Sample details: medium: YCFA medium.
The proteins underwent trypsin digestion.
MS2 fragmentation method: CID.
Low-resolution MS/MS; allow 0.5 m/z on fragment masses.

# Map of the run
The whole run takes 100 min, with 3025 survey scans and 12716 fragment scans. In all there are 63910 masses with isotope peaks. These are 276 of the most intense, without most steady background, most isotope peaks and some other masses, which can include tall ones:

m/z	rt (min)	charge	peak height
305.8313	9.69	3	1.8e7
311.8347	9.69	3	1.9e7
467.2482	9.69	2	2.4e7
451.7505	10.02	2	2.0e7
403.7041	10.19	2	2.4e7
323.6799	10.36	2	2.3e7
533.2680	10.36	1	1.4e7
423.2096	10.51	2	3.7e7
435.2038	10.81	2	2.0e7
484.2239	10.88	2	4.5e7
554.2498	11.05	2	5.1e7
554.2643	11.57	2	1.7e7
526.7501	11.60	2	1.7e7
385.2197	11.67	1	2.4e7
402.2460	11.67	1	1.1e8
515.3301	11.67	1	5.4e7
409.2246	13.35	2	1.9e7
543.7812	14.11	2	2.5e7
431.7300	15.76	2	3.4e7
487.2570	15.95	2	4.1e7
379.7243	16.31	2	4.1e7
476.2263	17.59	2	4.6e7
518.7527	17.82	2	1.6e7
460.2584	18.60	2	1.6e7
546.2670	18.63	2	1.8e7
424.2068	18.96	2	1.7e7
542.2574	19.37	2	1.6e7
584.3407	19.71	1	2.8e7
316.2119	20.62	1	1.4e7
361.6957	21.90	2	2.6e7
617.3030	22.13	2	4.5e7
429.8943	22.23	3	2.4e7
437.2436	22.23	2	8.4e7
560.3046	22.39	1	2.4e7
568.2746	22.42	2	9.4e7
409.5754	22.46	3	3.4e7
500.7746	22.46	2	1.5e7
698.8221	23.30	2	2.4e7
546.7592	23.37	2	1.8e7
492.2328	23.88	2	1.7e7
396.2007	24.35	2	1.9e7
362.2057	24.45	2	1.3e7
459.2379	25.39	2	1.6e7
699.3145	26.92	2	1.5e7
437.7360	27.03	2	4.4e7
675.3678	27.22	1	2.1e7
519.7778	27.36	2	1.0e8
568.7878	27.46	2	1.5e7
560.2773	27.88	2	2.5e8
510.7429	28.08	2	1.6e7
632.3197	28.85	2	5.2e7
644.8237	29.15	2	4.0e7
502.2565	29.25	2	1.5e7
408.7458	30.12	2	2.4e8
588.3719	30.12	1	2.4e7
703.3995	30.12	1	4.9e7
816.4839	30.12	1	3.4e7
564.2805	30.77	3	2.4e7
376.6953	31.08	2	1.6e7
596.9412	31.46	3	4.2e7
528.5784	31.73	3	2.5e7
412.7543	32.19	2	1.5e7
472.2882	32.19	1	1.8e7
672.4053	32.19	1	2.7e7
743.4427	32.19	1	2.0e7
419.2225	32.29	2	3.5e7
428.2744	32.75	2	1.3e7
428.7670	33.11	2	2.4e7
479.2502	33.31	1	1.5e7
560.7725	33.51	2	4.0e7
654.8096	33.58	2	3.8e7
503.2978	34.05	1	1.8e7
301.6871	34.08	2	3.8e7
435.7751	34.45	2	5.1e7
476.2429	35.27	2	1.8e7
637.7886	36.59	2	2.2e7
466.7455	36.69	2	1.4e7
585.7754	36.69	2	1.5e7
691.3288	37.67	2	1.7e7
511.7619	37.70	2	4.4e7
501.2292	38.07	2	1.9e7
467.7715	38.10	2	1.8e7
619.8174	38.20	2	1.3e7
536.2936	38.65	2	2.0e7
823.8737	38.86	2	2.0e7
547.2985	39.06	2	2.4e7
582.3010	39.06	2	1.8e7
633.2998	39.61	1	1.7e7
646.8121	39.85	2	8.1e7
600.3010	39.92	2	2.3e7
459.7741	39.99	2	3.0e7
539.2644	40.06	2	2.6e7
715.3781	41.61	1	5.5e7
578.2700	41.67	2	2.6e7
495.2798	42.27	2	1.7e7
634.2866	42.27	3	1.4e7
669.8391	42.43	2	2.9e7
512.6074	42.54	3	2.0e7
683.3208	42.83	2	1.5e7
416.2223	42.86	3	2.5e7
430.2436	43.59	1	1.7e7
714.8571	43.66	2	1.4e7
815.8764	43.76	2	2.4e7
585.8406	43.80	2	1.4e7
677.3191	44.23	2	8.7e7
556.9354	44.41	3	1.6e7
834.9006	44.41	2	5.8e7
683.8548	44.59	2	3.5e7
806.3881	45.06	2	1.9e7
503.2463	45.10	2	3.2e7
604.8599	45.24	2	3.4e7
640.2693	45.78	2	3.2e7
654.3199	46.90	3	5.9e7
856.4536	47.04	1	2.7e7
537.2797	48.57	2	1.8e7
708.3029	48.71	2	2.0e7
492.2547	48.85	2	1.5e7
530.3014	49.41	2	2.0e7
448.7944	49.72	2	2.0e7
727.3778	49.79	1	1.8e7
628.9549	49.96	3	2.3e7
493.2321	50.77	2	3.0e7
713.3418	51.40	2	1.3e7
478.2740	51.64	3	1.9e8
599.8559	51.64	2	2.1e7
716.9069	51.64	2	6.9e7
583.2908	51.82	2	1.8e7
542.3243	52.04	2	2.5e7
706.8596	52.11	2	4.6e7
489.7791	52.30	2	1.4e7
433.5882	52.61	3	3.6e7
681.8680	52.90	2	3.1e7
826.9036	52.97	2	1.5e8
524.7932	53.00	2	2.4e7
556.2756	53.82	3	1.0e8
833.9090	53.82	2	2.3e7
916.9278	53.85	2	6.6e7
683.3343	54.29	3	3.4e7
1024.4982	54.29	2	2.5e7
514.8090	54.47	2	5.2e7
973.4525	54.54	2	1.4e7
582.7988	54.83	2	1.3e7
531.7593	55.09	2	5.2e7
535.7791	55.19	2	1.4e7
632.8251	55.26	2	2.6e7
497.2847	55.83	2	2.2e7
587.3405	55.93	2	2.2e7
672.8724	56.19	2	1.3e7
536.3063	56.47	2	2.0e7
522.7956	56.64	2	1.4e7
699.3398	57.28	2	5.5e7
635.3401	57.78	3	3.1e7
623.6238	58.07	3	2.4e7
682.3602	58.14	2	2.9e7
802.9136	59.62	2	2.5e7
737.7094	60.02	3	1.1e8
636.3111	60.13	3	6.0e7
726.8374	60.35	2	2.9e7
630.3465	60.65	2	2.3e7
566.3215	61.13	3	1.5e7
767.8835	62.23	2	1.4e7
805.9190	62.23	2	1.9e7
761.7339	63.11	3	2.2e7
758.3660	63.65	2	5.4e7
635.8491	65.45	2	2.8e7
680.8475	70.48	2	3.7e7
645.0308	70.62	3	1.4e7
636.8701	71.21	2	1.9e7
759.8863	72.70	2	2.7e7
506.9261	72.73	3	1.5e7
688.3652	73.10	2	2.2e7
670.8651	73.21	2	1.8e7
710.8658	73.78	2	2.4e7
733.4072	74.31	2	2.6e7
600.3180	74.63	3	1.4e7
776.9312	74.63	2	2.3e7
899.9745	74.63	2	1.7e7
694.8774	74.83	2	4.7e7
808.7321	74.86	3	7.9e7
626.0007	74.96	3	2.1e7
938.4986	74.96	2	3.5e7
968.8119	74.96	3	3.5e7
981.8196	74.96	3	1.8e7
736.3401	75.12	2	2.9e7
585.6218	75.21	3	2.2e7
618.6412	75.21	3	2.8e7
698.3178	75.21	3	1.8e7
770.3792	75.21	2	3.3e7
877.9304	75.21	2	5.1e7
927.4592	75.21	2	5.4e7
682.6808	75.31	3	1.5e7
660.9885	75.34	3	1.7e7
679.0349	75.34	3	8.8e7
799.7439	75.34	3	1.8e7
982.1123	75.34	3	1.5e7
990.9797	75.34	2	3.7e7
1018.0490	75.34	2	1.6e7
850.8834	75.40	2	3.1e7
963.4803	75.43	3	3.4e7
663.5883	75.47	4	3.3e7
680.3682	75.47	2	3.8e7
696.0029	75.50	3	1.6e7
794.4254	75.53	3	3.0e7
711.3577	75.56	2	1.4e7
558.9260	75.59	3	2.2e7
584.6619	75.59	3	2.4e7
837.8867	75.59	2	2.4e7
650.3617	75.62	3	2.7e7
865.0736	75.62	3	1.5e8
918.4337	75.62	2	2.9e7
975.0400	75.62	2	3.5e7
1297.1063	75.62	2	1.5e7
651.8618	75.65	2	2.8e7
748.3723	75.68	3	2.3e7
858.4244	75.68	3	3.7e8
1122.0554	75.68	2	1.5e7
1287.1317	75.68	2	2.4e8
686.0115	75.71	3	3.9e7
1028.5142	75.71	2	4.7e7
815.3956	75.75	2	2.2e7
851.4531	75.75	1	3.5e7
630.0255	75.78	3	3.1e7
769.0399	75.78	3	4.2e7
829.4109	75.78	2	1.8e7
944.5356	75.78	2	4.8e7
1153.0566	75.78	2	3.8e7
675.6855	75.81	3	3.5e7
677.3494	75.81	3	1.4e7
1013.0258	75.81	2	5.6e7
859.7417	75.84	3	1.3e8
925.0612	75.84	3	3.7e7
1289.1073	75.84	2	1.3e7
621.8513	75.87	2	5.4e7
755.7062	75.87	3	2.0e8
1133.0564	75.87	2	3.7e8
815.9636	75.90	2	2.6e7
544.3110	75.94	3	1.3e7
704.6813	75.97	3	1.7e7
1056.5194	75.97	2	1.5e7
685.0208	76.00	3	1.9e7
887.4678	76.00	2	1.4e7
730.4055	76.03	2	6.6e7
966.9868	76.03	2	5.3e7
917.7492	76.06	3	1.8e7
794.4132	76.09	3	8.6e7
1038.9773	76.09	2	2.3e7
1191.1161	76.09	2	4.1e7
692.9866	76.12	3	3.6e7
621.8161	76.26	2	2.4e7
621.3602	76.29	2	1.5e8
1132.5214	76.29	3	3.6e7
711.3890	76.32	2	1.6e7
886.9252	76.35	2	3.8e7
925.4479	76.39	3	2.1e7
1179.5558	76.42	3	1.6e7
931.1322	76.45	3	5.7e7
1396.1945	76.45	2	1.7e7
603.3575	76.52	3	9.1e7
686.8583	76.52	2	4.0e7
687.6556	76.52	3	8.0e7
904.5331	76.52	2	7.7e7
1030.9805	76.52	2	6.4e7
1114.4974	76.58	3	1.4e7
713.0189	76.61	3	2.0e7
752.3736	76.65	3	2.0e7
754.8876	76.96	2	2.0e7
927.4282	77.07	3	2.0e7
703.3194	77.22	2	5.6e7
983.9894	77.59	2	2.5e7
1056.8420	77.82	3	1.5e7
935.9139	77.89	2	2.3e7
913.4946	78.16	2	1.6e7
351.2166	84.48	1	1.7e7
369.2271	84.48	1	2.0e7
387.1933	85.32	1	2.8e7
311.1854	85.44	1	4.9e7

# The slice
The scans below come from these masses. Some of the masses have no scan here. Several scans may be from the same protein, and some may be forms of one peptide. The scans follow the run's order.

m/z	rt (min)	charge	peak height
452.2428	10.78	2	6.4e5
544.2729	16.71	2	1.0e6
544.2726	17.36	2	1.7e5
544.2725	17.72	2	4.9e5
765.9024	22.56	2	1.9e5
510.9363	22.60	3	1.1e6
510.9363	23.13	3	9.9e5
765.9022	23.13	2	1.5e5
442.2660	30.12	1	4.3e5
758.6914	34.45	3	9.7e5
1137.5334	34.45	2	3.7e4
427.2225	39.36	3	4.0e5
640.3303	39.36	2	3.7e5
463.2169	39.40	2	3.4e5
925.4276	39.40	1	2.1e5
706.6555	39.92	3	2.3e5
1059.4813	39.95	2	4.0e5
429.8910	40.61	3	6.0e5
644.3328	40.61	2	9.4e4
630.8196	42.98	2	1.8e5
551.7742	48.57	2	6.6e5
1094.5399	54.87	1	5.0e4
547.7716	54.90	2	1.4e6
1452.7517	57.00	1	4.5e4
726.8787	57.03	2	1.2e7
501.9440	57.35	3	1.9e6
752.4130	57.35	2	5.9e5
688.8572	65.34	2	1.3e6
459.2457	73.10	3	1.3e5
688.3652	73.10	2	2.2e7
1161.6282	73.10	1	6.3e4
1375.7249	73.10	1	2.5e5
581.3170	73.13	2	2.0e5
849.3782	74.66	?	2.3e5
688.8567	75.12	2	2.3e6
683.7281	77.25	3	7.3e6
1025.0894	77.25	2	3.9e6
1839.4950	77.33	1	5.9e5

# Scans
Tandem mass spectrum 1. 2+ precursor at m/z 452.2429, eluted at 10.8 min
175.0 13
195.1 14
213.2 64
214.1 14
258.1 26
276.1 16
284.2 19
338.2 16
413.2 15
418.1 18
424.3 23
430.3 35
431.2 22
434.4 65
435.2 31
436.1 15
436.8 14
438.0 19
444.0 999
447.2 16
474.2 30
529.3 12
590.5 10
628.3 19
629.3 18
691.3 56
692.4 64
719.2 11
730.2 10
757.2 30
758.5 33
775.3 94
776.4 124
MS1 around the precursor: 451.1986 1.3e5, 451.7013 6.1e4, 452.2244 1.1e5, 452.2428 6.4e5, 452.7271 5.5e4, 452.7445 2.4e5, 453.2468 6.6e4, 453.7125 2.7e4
Hits:
  KGQ(+0.98)DVVEK 0.80
From: Pyruvate:ferredoxin oxidoreductase (SAMN02745229_01393, A0A1M5XY24, Butyrivibrio fibrisolvens), if the peptide is right
Ions assigned:
276.1 → y2
474.2 → y4
775.3 → y7
430.3 → b4
628.3 → b6
258.1 → y2-H2O

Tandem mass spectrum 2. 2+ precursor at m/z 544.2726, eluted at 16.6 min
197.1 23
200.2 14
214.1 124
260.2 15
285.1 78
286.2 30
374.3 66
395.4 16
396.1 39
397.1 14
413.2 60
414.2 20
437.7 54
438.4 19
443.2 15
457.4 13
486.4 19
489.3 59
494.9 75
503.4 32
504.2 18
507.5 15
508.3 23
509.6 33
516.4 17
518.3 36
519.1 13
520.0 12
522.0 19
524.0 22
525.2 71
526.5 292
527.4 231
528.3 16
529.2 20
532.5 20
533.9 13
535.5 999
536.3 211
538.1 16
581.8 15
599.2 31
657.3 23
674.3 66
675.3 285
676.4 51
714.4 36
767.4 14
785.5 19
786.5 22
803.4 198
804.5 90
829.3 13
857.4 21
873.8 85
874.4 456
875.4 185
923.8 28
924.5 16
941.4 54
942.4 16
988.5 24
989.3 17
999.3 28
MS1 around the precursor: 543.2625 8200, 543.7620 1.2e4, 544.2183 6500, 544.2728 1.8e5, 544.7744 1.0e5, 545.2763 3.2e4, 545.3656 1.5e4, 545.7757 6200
Hits:
  VNAQEGN(+0.98)NLK 0.98
From: Pyruvate:ferredoxin oxidoreductase (SAMN02745229_01393, A0A1M5XY24, Butyrivibrio fibrisolvens)
Ions assigned:
260.2 → y2
374.3 → y3
489.3 → y4
675.3 → y6
803.4 → y7
874.4 → y8
437.7 → y8++
988.5 → y9
494.9 → y9++
214.1 → b2
285.1 → b3
413.2 → b4
599.2 → b6
714.4 → b7
941.4 → b9
657.3 → y6-H2O
786.5 → y7-NH3
857.4 → y8-NH3
197.1 → b2-NH3
396.1 → b4-NH3
525.2 → b5-NH3
535.5 → precursor-H2O++
397.1 → b4-NH3 M+1
414.2 → b4 M+1
676.4 → y6 M+1
804.5 → y7 M+1
875.4 → y8 M+1
942.4 → b9 M+1
989.3 → y9 M+1

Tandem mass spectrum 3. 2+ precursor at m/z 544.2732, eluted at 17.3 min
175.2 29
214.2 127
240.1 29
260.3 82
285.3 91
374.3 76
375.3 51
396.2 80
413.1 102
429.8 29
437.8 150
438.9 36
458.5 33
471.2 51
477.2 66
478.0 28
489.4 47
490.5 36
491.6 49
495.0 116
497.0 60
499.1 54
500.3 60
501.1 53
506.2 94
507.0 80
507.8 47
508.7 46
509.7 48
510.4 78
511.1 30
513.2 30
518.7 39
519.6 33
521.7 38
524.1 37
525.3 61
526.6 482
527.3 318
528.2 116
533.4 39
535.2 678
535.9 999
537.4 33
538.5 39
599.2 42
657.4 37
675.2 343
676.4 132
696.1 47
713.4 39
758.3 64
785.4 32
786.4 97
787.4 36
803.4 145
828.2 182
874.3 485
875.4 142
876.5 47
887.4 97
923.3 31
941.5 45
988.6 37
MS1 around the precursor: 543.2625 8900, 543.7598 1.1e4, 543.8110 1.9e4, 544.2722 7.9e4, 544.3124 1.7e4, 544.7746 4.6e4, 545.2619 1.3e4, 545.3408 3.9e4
Same precursor as scan 2. A modification may sit on another residue here, which would move the fragments between the two sites. Shared peaks include scan 2's b9, y2, y4, y6, y7, y8, y8++ and y9++.
Hits:
  VNAQEGNN(+0.98)LK 0.85
  VNAQEGN(+0.98)NLK 0.15
The fragments leave the site open.
From: Pyruvate:ferredoxin oxidoreductase (SAMN02745229_01393, A0A1M5XY24, Butyrivibrio fibrisolvens)
Ions assigned (best match):
260.3 → y2
489.4 → y4
675.2 → y6
803.4 → y7
874.3 → y8
437.8 → y8++
495.0 → y9++
214.2 → b2
285.3 → b3
413.1 → b4
599.2 → b6
713.4 → b7
828.2 → b8
941.5 → b9
471.2 → y4-H2O
657.4 → y6-H2O
785.4 → y7-H2O
786.4 → y7-NH3
396.2 → b4-NH3
525.3 → b5-NH3
923.3 → b9-H2O
535.2 → precursor-H2O++
676.4 → y6 M+1
787.4 → y7-NH3 M+1
875.4 → y8 M+1

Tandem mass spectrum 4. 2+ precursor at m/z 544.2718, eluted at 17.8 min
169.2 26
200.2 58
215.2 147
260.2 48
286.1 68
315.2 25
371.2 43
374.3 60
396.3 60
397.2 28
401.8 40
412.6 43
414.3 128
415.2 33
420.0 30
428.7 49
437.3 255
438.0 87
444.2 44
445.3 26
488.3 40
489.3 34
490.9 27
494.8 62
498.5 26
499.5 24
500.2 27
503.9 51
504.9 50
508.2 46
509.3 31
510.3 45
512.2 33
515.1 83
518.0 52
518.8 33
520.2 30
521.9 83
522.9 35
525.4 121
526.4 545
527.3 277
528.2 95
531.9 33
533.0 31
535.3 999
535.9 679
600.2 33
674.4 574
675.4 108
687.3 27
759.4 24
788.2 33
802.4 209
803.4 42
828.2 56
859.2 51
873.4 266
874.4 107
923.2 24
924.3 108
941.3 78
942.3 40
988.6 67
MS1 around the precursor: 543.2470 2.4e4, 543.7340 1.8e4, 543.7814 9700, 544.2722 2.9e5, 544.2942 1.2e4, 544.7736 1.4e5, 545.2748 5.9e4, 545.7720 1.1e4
Same precursor as scan 2. A modification may sit on another residue here, which would move the fragments between the two sites. The peaks in common include that scan's y2, y3, y8++ and y9.
Hits:
  VN(+0.98)AQEGNNLK 0.99
From: Pyruvate:ferredoxin oxidoreductase (SAMN02745229_01393, A0A1M5XY24, Butyrivibrio fibrisolvens)
Ions assigned:
260.2 → y2
374.3 → y3
488.3 → y4
674.4 → y6
802.4 → y7
401.8 → y7++
873.4 → y8
437.3 → y8++
988.6 → y9
215.2 → b2
286.1 → b3
414.3 → b4
600.2 → b6
396.3 → b4-H2O
525.4 → b5-H2O
535.3 → precursor-H2O++
415.2 → b4 M+1
675.4 → y6 M+1
803.4 → y7 M+1
874.4 → y8 M+1

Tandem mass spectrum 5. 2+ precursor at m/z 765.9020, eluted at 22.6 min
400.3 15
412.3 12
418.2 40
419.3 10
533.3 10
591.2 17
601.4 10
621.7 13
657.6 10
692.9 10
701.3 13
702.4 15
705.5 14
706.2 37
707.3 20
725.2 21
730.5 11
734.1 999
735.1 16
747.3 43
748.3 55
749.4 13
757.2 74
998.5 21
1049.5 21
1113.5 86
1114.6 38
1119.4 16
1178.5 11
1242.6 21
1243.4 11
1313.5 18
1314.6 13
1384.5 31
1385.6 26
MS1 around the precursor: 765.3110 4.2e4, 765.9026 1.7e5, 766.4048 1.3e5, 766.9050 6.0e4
Hits:
  AAIRPVAM(+15.99)TADEAAK 0.99
From: Pyruvate:ferredoxin oxidoreductase (SAMN02745229_01393, A0A1M5XY24, Butyrivibrio fibrisolvens)
Ions assigned:
418.2 → y4
998.5 → b10
1113.5 → b11
1242.6 → b12
1384.5 → b14
419.3 → y4 M+1
1114.6 → b11 M+1
1243.4 → b12 M+1
1385.6 → b14 M+1

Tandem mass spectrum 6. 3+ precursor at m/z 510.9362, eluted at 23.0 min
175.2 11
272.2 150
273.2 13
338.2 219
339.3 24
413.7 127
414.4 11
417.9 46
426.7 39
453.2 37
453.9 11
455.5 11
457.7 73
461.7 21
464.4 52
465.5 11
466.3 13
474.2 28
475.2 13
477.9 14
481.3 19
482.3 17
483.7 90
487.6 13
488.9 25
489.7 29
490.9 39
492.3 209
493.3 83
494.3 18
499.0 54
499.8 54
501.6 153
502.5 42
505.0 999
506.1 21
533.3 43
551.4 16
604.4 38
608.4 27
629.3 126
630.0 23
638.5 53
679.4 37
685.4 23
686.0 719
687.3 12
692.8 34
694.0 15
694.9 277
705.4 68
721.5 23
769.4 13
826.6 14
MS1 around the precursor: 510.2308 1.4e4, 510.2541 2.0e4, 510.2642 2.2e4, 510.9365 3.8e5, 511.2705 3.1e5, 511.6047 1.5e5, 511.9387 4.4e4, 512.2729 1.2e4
Hits:
  AAIRPVAM(+15.99)TADEAAK 0.99
From: Pyruvate:ferredoxin oxidoreductase (SAMN02745229_01393, A0A1M5XY24, Butyrivibrio fibrisolvens)
Ions assigned:
533.3 → y5
604.4 → y6
705.4 → y7
426.7 → y8++
638.5 → y12++
694.9 → y13++
608.4 → b6
679.4 → b7
413.7 → b8++
464.4 → b9++
499.8 → b10++
272.2 → y3-NH3
629.3 → y12-H2O++
686.0 → y13-H2O++
492.3 → b5-NH3
505.0 → precursor-H2O+++
493.3 → b5-NH3 M+1

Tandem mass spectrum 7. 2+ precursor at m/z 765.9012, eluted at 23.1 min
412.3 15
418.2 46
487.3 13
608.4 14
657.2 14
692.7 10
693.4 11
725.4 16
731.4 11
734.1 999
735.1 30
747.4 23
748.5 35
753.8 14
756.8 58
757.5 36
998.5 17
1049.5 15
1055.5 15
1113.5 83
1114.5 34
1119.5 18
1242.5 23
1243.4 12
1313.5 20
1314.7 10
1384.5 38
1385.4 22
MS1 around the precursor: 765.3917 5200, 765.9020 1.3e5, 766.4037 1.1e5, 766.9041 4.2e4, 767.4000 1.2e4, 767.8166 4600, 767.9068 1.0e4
Same precursor as scan 5. The peaks in common include that scan's b10, b11, b12, b14 and y4.
Hits:
  AAIRPVAM(+15.99)TADEAAK 0.99
From: Pyruvate:ferredoxin oxidoreductase (SAMN02745229_01393, A0A1M5XY24, Butyrivibrio fibrisolvens)
Ions assigned:
418.2 → y4
998.5 → b10
1113.5 → b11
1242.5 → b12
1384.5 → b14
756.8 → precursor-H2O++
1114.5 → b11 M+1
1243.4 → b12 M+1
1385.4 → b14 M+1

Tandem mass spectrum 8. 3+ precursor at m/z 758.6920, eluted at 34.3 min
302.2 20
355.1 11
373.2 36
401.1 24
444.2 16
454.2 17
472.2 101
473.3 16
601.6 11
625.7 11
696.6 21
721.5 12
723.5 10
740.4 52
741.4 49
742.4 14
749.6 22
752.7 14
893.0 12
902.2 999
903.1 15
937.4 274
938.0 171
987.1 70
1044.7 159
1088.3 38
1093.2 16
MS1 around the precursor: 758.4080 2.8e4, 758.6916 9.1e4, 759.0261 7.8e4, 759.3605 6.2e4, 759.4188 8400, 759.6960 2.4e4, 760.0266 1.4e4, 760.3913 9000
Hits:
  VSDVAPYTDGSTPSGSSAYEKR 0.90
From: Pyruvate:ferredoxin oxidoreductase (SAMN02745229_01393, A0A1M5XY24, Butyrivibrio fibrisolvens)
Ions assigned:
902.2 → y17++
937.4 → y18++
987.1 → y19++
1044.7 → y20++
696.6 → y20+++
1088.3 → y21++
401.1 → b4
472.2 → b5
373.2 → a4
473.3 → b5 M+1

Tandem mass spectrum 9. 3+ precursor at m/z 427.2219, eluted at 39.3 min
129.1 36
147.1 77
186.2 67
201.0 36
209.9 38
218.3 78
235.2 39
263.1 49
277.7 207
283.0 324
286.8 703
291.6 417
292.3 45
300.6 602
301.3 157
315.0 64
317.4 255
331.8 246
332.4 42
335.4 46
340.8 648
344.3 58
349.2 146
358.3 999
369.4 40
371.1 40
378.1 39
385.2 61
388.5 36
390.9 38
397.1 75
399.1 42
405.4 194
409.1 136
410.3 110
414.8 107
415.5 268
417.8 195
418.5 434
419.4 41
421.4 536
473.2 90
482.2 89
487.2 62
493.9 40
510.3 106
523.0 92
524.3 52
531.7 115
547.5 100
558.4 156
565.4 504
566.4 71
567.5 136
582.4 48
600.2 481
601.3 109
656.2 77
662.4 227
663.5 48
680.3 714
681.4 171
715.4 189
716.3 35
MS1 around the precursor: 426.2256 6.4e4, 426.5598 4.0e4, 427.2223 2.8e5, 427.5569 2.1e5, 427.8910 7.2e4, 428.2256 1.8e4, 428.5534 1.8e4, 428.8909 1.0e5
Hits:
  GKDEGLDFTVAK 0.99
From: Pyruvate:ferredoxin oxidoreductase (SAMN02745229_01393, A0A1M5XY24, Butyrivibrio fibrisolvens)
Ions assigned:
147.1 → y1
218.3 → y2
317.4 → y3
418.5 → y4
565.4 → y5
680.3 → y6
340.8 → y6++
186.2 → b2
487.2 → b5
600.2 → b6
300.6 → b6++
715.4 → b7
358.3 → b7++
482.2 → b9++
531.7 → b10++
567.5 → b11++
129.1 → y1-H2O
331.8 → y6-H2O++
349.2 → b7-H2O++
473.2 → b9-H2O++
523.0 → b10-H2O++
558.4 → b11-H2O++
421.4 → precursor-H2O+++
419.4 → y4 M+1
566.4 → y5 M+1
601.3 → b6 M+1
681.4 → y6 M+1
716.3 → b7 M+1

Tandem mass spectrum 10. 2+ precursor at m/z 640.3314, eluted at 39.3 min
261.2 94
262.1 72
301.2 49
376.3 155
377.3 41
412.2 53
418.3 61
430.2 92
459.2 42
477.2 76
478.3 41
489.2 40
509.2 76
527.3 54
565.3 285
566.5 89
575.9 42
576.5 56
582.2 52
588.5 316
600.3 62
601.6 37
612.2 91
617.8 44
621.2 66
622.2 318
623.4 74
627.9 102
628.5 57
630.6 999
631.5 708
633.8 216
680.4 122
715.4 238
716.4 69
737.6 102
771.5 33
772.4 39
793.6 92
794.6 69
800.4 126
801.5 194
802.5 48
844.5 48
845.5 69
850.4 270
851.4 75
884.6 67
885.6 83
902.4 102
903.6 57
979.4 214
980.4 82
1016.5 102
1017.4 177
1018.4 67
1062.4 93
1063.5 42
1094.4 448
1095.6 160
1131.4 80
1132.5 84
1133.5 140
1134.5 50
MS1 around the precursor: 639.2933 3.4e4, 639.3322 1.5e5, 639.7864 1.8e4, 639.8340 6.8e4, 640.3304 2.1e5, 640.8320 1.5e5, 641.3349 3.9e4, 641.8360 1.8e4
The same neutral mass as scan 9, at another charge and at about the same time. The peaks in common include scan 9's b6, b7, y4, y5 and y6.
Hits:
  GKDEGLDFTVAK 0.99
From: Pyruvate:ferredoxin oxidoreductase (SAMN02745229_01393, A0A1M5XY24, Butyrivibrio fibrisolvens)
Ions assigned:
418.3 → y4
565.3 → y5
680.4 → y6
850.4 → y8
979.4 → y9
1094.4 → y10
301.2 → b3
430.2 → b4
600.3 → b6
715.4 → b7
1062.4 → b10
1133.5 → b11
412.2 → b4-H2O
582.2 → b6-H2O
459.2 → a5
566.5 → y5 M+1
716.4 → b7 M+1
851.4 → y8 M+1
980.4 → y9 M+1
1063.5 → b10 M+1
1095.6 → y10 M+1
1134.5 → b11 M+1

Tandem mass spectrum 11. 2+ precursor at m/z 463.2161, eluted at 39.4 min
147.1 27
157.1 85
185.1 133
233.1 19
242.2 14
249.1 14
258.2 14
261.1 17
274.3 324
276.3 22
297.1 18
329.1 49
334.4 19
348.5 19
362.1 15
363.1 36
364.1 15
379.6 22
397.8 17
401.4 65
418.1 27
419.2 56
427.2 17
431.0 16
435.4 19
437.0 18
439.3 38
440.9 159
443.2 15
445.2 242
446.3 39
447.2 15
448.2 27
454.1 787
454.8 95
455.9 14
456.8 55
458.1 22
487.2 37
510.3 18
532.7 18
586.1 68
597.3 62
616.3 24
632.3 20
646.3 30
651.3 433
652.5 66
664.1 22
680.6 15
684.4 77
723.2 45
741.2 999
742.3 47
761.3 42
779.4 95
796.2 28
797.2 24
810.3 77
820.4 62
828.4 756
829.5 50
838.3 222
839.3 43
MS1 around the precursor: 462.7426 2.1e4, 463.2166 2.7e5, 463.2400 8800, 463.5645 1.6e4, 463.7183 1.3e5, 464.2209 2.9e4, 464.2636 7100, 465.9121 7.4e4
Hits:
  PSGSSAYEK 0.99
From: Pyruvate:ferredoxin oxidoreductase (SAMN02745229_01393, A0A1M5XY24, Butyrivibrio fibrisolvens)
Ions assigned:
147.1 → y1
276.3 → y2
439.3 → y3
597.3 → y5
684.4 → y6
741.2 → y7
828.4 → y8
185.1 → b2
329.1 → b4
487.2 → b6
779.4 → b8
810.3 → y8-H2O
761.3 → b8-H2O
157.1 → a2
454.1 → precursor-H2O++
742.3 → y7 M+1
829.5 → y8 M+1

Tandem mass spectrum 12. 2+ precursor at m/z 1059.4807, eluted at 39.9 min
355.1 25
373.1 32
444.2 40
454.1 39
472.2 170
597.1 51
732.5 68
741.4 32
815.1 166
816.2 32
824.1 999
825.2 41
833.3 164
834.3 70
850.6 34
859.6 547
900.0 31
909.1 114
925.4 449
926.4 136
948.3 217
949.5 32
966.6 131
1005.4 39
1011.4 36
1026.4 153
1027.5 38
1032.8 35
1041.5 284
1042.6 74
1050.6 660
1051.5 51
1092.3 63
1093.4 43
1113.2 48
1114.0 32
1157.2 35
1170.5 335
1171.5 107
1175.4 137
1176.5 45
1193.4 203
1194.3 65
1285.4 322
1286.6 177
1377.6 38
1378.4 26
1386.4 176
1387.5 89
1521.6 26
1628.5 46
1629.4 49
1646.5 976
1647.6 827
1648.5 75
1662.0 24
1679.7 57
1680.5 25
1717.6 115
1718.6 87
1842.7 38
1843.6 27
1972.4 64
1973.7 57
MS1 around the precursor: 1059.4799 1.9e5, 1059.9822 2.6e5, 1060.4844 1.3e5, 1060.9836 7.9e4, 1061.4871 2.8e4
Relative to scan 8, the neutral mass is about 156.11 Da lighter. The peaks in common include that scan's b5. Shifted by that mass, divided by the ion's charge: that scan's y17++ to 824.1 (y16++ here), y18++ to 859.6 (y17++ here), y19++ to 909.1 (y18++ here), y20++ to 966.6 (y19++ here).
Hits:
  VSDVAPYTDGSTPSGSSAYEK 0.99
From: Pyruvate:ferredoxin oxidoreductase (SAMN02745229_01393, A0A1M5XY24, Butyrivibrio fibrisolvens)
Ions assigned:
597.1 → y5
741.4 → y7
925.4 → y9
1026.4 → y10
1170.5 → y12
1285.4 → y13
1386.4 → y14
1646.5 → y16
824.1 → y16++
1717.6 → y17
859.6 → y17++
909.1 → y18++
966.6 → y19++
472.2 → b5
833.3 → b8
948.3 → b9
1005.4 → b10
1092.3 → b11
1193.4 → b12
1377.6 → b14
1521.6 → b16
1679.7 → b18
1842.7 → b19
1628.5 → y16-H2O
454.1 → b5-H2O
1175.4 → b12-H2O
373.1 → a4
444.2 → a5
815.1 → b8-H2O or y16-H2O++
1050.6 → precursor-H2O++
834.3 → b8 M+1
926.4 → y9 M+1
949.5 → b9 M+1
1027.5 → y10 M+1
1093.4 → b11 M+1
1171.5 → y12 M+1
1176.5 → b12-H2O M+1
1194.3 → b12 M+1
1378.4 → b14 M+1
1387.5 → y14 M+1
1629.4 → y16-H2O M+1
1647.6 → y16 M+1
1680.5 → b18 M+1
1718.6 → y17 M+1
1843.6 → b19 M+1

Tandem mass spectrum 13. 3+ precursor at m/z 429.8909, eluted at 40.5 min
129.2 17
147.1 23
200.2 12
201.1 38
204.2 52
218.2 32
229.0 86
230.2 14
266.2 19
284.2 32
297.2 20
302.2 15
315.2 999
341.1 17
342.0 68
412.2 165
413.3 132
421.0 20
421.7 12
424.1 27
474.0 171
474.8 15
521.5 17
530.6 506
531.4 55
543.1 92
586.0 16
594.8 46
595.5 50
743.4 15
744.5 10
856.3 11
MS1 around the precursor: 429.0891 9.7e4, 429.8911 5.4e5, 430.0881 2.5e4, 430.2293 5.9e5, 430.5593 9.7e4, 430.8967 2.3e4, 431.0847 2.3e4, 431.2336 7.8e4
Hits:
  VEIPESWKDGK 0.90
From: Pyruvate:ferredoxin oxidoreductase (SAMN02745229_01393, A0A1M5XY24, Butyrivibrio fibrisolvens)
Ions assigned:
147.1 → y1
204.2 → y2
474.0 → y8++
530.6 → y9++
594.8 → y10++
229.0 → b2
342.0 → b3
543.1 → b9++
412.2 → b7-H2O++
201.1 → a2
424.1 → precursor-H2O+++

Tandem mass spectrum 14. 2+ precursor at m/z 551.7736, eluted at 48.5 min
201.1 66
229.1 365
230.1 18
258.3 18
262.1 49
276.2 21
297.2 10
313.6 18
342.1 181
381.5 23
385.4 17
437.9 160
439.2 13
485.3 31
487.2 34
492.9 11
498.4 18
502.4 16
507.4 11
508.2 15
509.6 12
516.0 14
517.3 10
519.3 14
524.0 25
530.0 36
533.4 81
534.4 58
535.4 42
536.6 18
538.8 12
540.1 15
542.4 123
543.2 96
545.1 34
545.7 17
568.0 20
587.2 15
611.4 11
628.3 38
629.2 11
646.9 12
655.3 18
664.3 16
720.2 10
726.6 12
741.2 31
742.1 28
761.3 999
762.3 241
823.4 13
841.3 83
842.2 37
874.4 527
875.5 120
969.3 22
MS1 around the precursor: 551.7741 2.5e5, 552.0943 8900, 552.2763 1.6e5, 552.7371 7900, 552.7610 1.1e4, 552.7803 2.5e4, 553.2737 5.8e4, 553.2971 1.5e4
Relative to scan 13, the neutral mass is about 185.12 Da lighter. The peaks in common include scan 13's b2 and b3. Shifted by that mass, divided by the ion's charge: that scan's y9++ to 437.9 (y7++ here).
Hits:
  VEIPESWKD 0.99
From: Pyruvate:ferredoxin oxidoreductase (SAMN02745229_01393, A0A1M5XY24, Butyrivibrio fibrisolvens)
Ions assigned:
262.1 → y2
761.3 → y6
874.4 → y7
437.9 → y7++
229.1 → b2
342.1 → b3
841.3 → b7
485.3 → b8++
201.1 → a2
762.3 → y6 M+1
842.2 → b7 M+1
875.5 → y7 M+1

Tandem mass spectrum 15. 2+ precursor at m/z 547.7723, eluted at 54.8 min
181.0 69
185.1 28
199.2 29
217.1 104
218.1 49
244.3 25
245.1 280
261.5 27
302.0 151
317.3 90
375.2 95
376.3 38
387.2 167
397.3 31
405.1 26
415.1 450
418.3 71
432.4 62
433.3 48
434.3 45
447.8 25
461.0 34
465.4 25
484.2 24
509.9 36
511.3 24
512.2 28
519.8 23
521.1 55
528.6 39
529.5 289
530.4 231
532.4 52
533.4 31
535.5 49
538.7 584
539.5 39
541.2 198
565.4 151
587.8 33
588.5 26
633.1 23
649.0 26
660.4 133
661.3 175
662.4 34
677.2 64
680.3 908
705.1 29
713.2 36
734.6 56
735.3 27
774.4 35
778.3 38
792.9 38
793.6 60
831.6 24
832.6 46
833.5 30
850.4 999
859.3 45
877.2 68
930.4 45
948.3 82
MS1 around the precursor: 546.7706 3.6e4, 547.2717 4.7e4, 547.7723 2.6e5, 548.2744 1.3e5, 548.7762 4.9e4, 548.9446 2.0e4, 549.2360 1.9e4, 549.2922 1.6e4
Against scan 9, this peptide measures about 185.11 Da lighter. Shared peaks include scan 9's y3, y4, y5 and y6. Shifted by that mass: that scan's b5 to 302.0 (b3 here), b6 to 415.1 (b4 here).
Hits:
  DEGLDFTVAK 0.99
From: Pyruvate:ferredoxin oxidoreductase (SAMN02745229_01393, A0A1M5XY24, Butyrivibrio fibrisolvens)
Ions assigned:
317.3 → y3
418.3 → y4
565.4 → y5
680.3 → y6
850.4 → y8
245.1 → b2
302.0 → b3
415.1 → b4
677.2 → b6
778.3 → b7
877.2 → b8
948.3 → b9
512.2 → b5-H2O
859.3 → b8-H2O
930.4 → b9-H2O
217.1 → a2
387.2 → a4
538.7 → precursor-H2O++

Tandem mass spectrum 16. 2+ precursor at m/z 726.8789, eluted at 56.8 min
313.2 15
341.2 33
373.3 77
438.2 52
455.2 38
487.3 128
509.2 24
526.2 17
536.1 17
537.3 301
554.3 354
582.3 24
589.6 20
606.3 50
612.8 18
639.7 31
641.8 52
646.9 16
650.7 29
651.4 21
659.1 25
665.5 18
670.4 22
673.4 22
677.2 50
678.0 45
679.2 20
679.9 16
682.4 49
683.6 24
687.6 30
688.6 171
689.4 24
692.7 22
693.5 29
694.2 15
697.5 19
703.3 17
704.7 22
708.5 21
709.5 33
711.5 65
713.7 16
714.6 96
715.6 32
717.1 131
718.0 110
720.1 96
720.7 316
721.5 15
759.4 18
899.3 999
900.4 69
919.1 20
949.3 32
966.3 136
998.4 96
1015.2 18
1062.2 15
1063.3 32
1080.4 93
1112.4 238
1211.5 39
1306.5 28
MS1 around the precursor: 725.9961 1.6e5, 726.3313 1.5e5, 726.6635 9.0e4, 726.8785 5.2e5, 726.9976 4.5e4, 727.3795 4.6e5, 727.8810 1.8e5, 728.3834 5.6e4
Hits:
  GIAVNVPEWNPEK 0.99
From: Pyruvate:ferredoxin oxidoreductase (SAMN02745229_01393, A0A1M5XY24, Butyrivibrio fibrisolvens)
Ions assigned:
373.3 → y3
487.3 → y4
673.4 → y5
899.3 → y7
998.4 → y8
1112.4 → y9
1211.5 → y10
606.3 → y10++
641.8 → y11++
341.2 → b4
455.2 → b5
554.3 → b6
966.3 → b9
1080.4 → b10
1306.5 → b12
438.2 → b5-NH3
537.3 → b6-NH3
900.4 → y7 M+1

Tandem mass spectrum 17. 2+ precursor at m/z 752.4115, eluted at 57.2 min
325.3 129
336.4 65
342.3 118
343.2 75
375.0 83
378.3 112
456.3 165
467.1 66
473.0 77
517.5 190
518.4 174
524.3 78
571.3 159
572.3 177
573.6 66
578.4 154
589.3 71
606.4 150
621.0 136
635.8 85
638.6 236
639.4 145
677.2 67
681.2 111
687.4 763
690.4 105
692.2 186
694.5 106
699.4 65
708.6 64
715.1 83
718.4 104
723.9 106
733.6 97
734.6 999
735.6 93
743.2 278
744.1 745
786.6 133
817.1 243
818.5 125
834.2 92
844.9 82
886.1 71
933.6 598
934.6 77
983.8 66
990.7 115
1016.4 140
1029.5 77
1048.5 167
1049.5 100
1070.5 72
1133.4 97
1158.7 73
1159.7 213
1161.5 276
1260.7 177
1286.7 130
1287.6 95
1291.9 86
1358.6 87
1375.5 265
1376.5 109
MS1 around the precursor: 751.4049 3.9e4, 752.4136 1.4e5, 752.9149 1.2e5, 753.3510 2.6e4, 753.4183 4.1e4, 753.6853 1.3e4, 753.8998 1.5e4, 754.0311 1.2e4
Hits:
  KDVIDFVNNIQAK 0.99
From: Pyruvate:ferredoxin oxidoreductase (SAMN02745229_01393, A0A1M5XY24, Butyrivibrio fibrisolvens)
Ions assigned:
687.4 → y6
933.6 → y8
467.1 → y8++
1048.5 → y9
1260.7 → y11
343.2 → b3
456.3 → b4
571.3 → b5
718.4 → b6
1158.7 → b10
1286.7 → b11
690.4 → a6
934.6 → y8 M+1
1049.5 → y9 M+1
1287.6 → b11 M+1

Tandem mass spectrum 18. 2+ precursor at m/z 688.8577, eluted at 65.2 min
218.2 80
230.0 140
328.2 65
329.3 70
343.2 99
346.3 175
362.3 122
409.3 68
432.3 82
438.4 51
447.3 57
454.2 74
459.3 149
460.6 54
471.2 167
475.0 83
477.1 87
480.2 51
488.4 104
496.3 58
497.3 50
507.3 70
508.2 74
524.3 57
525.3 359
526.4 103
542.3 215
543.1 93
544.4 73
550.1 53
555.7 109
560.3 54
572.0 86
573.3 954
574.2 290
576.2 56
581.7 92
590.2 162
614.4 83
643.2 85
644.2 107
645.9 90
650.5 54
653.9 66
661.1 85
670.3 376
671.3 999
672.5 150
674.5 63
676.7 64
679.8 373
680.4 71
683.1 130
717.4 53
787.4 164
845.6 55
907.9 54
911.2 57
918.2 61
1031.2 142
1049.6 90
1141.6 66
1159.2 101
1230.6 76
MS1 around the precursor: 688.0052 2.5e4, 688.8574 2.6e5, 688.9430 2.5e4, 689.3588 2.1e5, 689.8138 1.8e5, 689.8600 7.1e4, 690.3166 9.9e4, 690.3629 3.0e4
Hits:
  DVIDFVNN(+0.98)IQAK 0.65
  DVIDFVN(+0.98)NIQAK 0.30
The fragments leave the site open.
From: Pyruvate:ferredoxin oxidoreductase (SAMN02745229_01393, A0A1M5XY24, Butyrivibrio fibrisolvens)
Ions assigned (best match):
218.2 → y2
346.3 → y3
459.3 → y4
787.4 → y7
1049.6 → y9
525.3 → y9++
581.7 → y10++
590.2 → b5
918.2 → b8
1031.2 → b9
1230.6 → b11
572.0 → b5-H2O
1141.6 → b10-H2O
671.3 → b6-H2O or y6-NH3
679.8 → precursor-H2O++

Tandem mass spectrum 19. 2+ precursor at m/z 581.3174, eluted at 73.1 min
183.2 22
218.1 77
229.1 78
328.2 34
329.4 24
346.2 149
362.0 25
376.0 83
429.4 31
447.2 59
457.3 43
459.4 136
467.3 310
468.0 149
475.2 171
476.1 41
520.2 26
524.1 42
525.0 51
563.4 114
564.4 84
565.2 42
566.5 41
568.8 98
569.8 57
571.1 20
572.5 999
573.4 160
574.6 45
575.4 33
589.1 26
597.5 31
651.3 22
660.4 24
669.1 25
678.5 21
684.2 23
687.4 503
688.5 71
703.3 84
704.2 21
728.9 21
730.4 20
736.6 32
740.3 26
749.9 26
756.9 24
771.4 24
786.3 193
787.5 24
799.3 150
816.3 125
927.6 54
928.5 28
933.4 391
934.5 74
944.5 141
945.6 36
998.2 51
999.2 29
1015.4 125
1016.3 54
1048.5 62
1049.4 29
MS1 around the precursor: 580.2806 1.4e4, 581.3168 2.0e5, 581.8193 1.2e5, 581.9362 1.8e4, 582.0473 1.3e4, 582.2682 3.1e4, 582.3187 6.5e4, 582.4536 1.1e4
Against scan 17, the neutral mass is about 342.19 Da lighter. Shared peaks include scan 17's y6, y8, y8++ and y9. Moved by the same mass: that scan's b5 to 229.1 (b2 here), b6 to 376.0 (b3 here), b10 to 816.3 (b7 here), b11 to 944.5 (b8 here).
Hits:
  IDFVNNIQAK 0.99
From: Pyruvate:ferredoxin oxidoreductase (SAMN02745229_01393, A0A1M5XY24, Butyrivibrio fibrisolvens)
Ions assigned:
218.1 → y2
346.2 → y3
459.4 → y4
687.4 → y6
786.3 → y7
933.4 → y8
467.3 → y8++
1048.5 → y9
229.1 → b2
376.0 → b3
475.2 → b4
589.1 → b5
703.3 → b6
816.3 → b7
944.5 → b8
1015.4 → b9
328.2 → y3-H2O
457.3 → b4-H2O
799.3 → b7-NH3
447.2 → a4
572.5 → precursor-H2O++
476.1 → b4 M+1
688.5 → y6 M+1
704.2 → b6 M+1
787.5 → y7 M+1
934.5 → y8 M+1
945.6 → b8 M+1
1016.3 → b9 M+1
1049.4 → y9 M+1

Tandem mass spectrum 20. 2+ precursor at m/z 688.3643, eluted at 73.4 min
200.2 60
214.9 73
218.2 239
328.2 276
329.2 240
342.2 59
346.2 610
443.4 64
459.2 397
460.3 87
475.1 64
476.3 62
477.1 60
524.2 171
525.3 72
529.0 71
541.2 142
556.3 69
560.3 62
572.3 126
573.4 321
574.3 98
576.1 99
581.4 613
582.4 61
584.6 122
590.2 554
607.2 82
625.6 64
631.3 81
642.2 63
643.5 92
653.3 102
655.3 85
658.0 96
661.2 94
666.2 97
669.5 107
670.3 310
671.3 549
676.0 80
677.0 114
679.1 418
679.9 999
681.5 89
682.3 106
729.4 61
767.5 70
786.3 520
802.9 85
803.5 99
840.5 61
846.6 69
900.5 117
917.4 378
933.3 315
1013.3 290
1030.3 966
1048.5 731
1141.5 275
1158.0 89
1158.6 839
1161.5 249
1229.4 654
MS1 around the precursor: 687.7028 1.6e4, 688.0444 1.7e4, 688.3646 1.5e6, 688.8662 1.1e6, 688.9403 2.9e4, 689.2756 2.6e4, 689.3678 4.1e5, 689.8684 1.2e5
Against scan 17, this peptide measures about 128.09 Da lighter. Shared peaks include that scan's y8 and y9. Moved by the same mass: scan 17's b4 to 328.2 (b3 here), b6 to 590.2 (b5 here), b11 to 1158.6 (b10 here).
Hits:
  DVIDFVNNIQAK 0.99
From: Pyruvate:ferredoxin oxidoreductase (SAMN02745229_01393, A0A1M5XY24, Butyrivibrio fibrisolvens)
Ions assigned:
218.2 → y2
346.2 → y3
459.2 → y4
573.4 → y5
786.3 → y7
933.3 → y8
1048.5 → y9
1161.5 → y10
581.4 → y10++
631.3 → y11++
328.2 → b3
590.2 → b5
917.4 → b8
1158.6 → b10
200.2 → y2-H2O
556.3 → y5-NH3
670.3 → y6-NH3
572.3 → b5-H2O
671.3 → b6-H2O
1141.5 → b10-NH3
679.1 → precursor-H2O++
460.3 → y4 M+1
574.3 → y5 M+1

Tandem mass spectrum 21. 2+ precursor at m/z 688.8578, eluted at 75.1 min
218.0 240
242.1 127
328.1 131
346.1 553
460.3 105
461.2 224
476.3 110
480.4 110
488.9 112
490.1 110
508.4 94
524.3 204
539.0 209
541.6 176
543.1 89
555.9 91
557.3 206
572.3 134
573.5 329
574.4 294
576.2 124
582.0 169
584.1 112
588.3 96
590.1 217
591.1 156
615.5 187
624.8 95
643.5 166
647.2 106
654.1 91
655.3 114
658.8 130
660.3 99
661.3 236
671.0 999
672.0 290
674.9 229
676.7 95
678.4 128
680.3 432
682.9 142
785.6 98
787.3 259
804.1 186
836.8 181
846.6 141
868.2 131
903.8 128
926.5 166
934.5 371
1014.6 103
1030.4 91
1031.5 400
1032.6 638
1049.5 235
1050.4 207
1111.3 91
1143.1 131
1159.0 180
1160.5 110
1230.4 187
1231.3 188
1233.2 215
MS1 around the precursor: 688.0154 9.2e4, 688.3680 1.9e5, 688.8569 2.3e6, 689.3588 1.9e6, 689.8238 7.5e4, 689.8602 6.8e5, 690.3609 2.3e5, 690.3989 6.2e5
Hits:
  DVIDFVN(+0.98)NIQAK 0.35
  DVIDFVNN(+0.98)IQAK 0.20
  DVIDFVNNIQ(+0.98)AK 0.20
The fragments leave the site open.
From: Pyruvate:ferredoxin oxidoreductase (SAMN02745229_01393, A0A1M5XY24, Butyrivibrio fibrisolvens), if the peptide is right
Ions assigned (best match):
218.0 → y2
346.1 → y3
573.5 → y5
787.3 → y7
934.5 → y8
1049.5 → y9
328.1 → b3
590.1 → b5
804.1 → b7
1031.5 → b9
1230.4 → b11

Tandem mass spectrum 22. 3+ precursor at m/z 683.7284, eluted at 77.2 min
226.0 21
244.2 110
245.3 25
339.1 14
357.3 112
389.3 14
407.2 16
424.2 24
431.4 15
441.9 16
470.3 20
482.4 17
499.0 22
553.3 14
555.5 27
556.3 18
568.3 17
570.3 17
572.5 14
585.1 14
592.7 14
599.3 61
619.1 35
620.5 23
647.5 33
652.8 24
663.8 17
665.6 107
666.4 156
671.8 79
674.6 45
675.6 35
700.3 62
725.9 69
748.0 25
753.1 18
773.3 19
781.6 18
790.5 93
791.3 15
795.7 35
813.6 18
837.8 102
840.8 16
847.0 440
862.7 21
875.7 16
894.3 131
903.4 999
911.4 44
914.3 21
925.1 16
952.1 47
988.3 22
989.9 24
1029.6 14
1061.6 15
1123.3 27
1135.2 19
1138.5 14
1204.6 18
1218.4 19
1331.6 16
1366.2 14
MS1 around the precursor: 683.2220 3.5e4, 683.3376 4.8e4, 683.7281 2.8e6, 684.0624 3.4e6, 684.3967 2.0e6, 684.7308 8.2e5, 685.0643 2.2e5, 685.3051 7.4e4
Hits:
  INTILQSAFFTITEIIPK 0.99
From: Pyruvate:ferredoxin oxidoreductase (SAMN02745229_01393, A0A1M5XY24, Butyrivibrio fibrisolvens)
Ions assigned:
244.2 → y2
357.3 → y3
470.3 → y4
599.3 → y5
700.3 → y6
1061.6 → y9
748.0 → y13++
555.5 → b5
619.1 → b11++
725.9 → b13++
790.5 → b14++
847.0 → b15++
903.4 → b16++
952.1 → b17++
424.2 → b4-H2O
837.8 → b15-H2O++
894.3 → b16-H2O++
666.4 → b6-NH3 or b12-H2O++

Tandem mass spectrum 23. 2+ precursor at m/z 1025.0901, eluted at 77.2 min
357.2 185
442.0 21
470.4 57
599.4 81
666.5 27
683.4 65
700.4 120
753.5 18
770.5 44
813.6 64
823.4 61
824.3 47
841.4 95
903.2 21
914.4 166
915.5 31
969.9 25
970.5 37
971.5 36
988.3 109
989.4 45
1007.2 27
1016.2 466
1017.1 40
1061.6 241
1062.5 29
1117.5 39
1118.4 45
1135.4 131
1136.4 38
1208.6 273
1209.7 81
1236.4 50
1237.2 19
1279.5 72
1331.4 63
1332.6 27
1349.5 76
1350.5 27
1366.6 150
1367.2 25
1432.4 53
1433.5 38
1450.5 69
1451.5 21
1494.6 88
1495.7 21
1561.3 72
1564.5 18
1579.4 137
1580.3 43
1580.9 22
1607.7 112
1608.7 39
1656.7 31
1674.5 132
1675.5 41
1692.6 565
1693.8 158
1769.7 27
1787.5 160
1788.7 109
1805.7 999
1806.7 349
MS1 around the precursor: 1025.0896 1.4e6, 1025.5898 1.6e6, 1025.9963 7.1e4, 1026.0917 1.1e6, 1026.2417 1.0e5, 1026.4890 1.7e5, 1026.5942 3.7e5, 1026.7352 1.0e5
The same neutral mass as scan 22, in a different charge state and at about the same time. The peaks in common include that scan's y3, y4, y5, y6 and y9.
Hits:
  INTILQSAFFTITEIIPK 0.99
From: Pyruvate:ferredoxin oxidoreductase (SAMN02745229_01393, A0A1M5XY24, Butyrivibrio fibrisolvens)
Ions assigned:
357.2 → y3
470.4 → y4
599.4 → y5
700.4 → y6
914.4 → y8
1061.6 → y9
1208.6 → y10
1279.5 → y11
1366.6 → y12
1494.6 → y13
1607.7 → y14
442.0 → b4
770.5 → b7
841.4 → b8
988.3 → b9
1135.4 → b10
1236.4 → b11
1450.5 → b13
1579.4 → b14
1692.6 → b15
1805.7 → b16
823.4 → b8-H2O
970.5 → b9-H2O
1117.5 → b10-H2O
1118.4 → b10-NH3
1331.4 → b12-H2O
1016.2 → precursor-H2O++
915.5 → y8 M+1
989.4 → b9 M+1
1062.5 → y9 M+1
1136.4 → b10 M+1
1209.7 → y10 M+1
1451.5 → b13 M+1
1495.7 → y13 M+1
1580.3 → b14 M+1
1608.7 → y14 M+1
1693.8 → b15 M+1
1806.7 → b16 M+1

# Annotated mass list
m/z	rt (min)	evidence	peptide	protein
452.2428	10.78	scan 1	KGQ(+0.98)DVVEK (uncertain)	Pyruvate:ferredoxin oxidoreductase (A0A1M5XY24), if the peptide is right
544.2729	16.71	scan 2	VNAQEGN(+0.98)NLK	Pyruvate:ferredoxin oxidoreductase (A0A1M5XY24)
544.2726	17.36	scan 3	VNAQEGNN(+0.98)LK (site uncertain)	Pyruvate:ferredoxin oxidoreductase (A0A1M5XY24)
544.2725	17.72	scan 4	VN(+0.98)AQEGNNLK	Pyruvate:ferredoxin oxidoreductase (A0A1M5XY24)
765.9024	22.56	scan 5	AAIRPVAM(+15.99)TADEAAK	Pyruvate:ferredoxin oxidoreductase (A0A1M5XY24)
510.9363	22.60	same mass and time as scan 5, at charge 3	AAIRPVAM(+15.99)TADEAAK	Pyruvate:ferredoxin oxidoreductase (A0A1M5XY24)
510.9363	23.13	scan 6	AAIRPVAM(+15.99)TADEAAK	Pyruvate:ferredoxin oxidoreductase (A0A1M5XY24)
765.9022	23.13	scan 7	AAIRPVAM(+15.99)TADEAAK	Pyruvate:ferredoxin oxidoreductase (A0A1M5XY24)
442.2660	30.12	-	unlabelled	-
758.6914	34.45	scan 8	VSDVAPYTDGSTPSGSSAYEKR	Pyruvate:ferredoxin oxidoreductase (A0A1M5XY24)
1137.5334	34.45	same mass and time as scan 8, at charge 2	VSDVAPYTDGSTPSGSSAYEKR	Pyruvate:ferredoxin oxidoreductase (A0A1M5XY24)
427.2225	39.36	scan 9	GKDEGLDFTVAK	Pyruvate:ferredoxin oxidoreductase (A0A1M5XY24)
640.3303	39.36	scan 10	GKDEGLDFTVAK	Pyruvate:ferredoxin oxidoreductase (A0A1M5XY24)
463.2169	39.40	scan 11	PSGSSAYEK	Pyruvate:ferredoxin oxidoreductase (A0A1M5XY24)
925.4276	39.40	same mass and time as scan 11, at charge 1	PSGSSAYEK	Pyruvate:ferredoxin oxidoreductase (A0A1M5XY24)
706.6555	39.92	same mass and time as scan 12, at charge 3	VSDVAPYTDGSTPSGSSAYEK	Pyruvate:ferredoxin oxidoreductase (A0A1M5XY24)
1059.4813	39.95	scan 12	VSDVAPYTDGSTPSGSSAYEK	Pyruvate:ferredoxin oxidoreductase (A0A1M5XY24)
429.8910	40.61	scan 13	VEIPESWKDGK	Pyruvate:ferredoxin oxidoreductase (A0A1M5XY24)
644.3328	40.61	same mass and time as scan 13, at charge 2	VEIPESWKDGK	Pyruvate:ferredoxin oxidoreductase (A0A1M5XY24)
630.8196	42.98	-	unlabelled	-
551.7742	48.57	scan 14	VEIPESWKD	Pyruvate:ferredoxin oxidoreductase (A0A1M5XY24)
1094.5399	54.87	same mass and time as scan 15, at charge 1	DEGLDFTVAK	Pyruvate:ferredoxin oxidoreductase (A0A1M5XY24)
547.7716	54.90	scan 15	DEGLDFTVAK	Pyruvate:ferredoxin oxidoreductase (A0A1M5XY24)
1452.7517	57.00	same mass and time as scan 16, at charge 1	GIAVNVPEWNPEK	Pyruvate:ferredoxin oxidoreductase (A0A1M5XY24)
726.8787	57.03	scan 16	GIAVNVPEWNPEK	Pyruvate:ferredoxin oxidoreductase (A0A1M5XY24)
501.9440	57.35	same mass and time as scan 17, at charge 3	KDVIDFVNNIQAK	Pyruvate:ferredoxin oxidoreductase (A0A1M5XY24)
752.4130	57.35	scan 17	KDVIDFVNNIQAK	Pyruvate:ferredoxin oxidoreductase (A0A1M5XY24)
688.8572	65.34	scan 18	DVIDFVNN(+0.98)IQAK (site uncertain)	Pyruvate:ferredoxin oxidoreductase (A0A1M5XY24)
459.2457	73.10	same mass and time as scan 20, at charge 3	DVIDFVNNIQAK	Pyruvate:ferredoxin oxidoreductase (A0A1M5XY24)
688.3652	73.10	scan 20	DVIDFVNNIQAK	Pyruvate:ferredoxin oxidoreductase (A0A1M5XY24)
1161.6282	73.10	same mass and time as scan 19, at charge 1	IDFVNNIQAK	Pyruvate:ferredoxin oxidoreductase (A0A1M5XY24)
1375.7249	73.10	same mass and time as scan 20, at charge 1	DVIDFVNNIQAK	Pyruvate:ferredoxin oxidoreductase (A0A1M5XY24)
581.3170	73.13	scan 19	IDFVNNIQAK	Pyruvate:ferredoxin oxidoreductase (A0A1M5XY24)
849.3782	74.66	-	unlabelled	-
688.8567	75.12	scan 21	DVIDFVN(+0.98)NIQAK (only a guess)	Pyruvate:ferredoxin oxidoreductase (A0A1M5XY24), if the peptide is right
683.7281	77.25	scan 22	INTILQSAFFTITEIIPK	Pyruvate:ferredoxin oxidoreductase (A0A1M5XY24)
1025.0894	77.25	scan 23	INTILQSAFFTITEIIPK	Pyruvate:ferredoxin oxidoreductase (A0A1M5XY24)
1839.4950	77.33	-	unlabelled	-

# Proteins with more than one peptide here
- Scans 2, 3, 4, 5, 6, 7, 8, 9, 10, 11, 12, 13, 14, 15, 16, 17, 18, 19, 20, 22 and 23: 14 peptides of Pyruvate:ferredoxin oxidoreductase (SAMN02745229_01393, A0A1M5XY24, Butyrivibrio fibrisolvens). These scans cover residues 555-572, 614-634, 638-695 and 709-723 of its 1177 residues. Scans 1 and 21 may belong here too.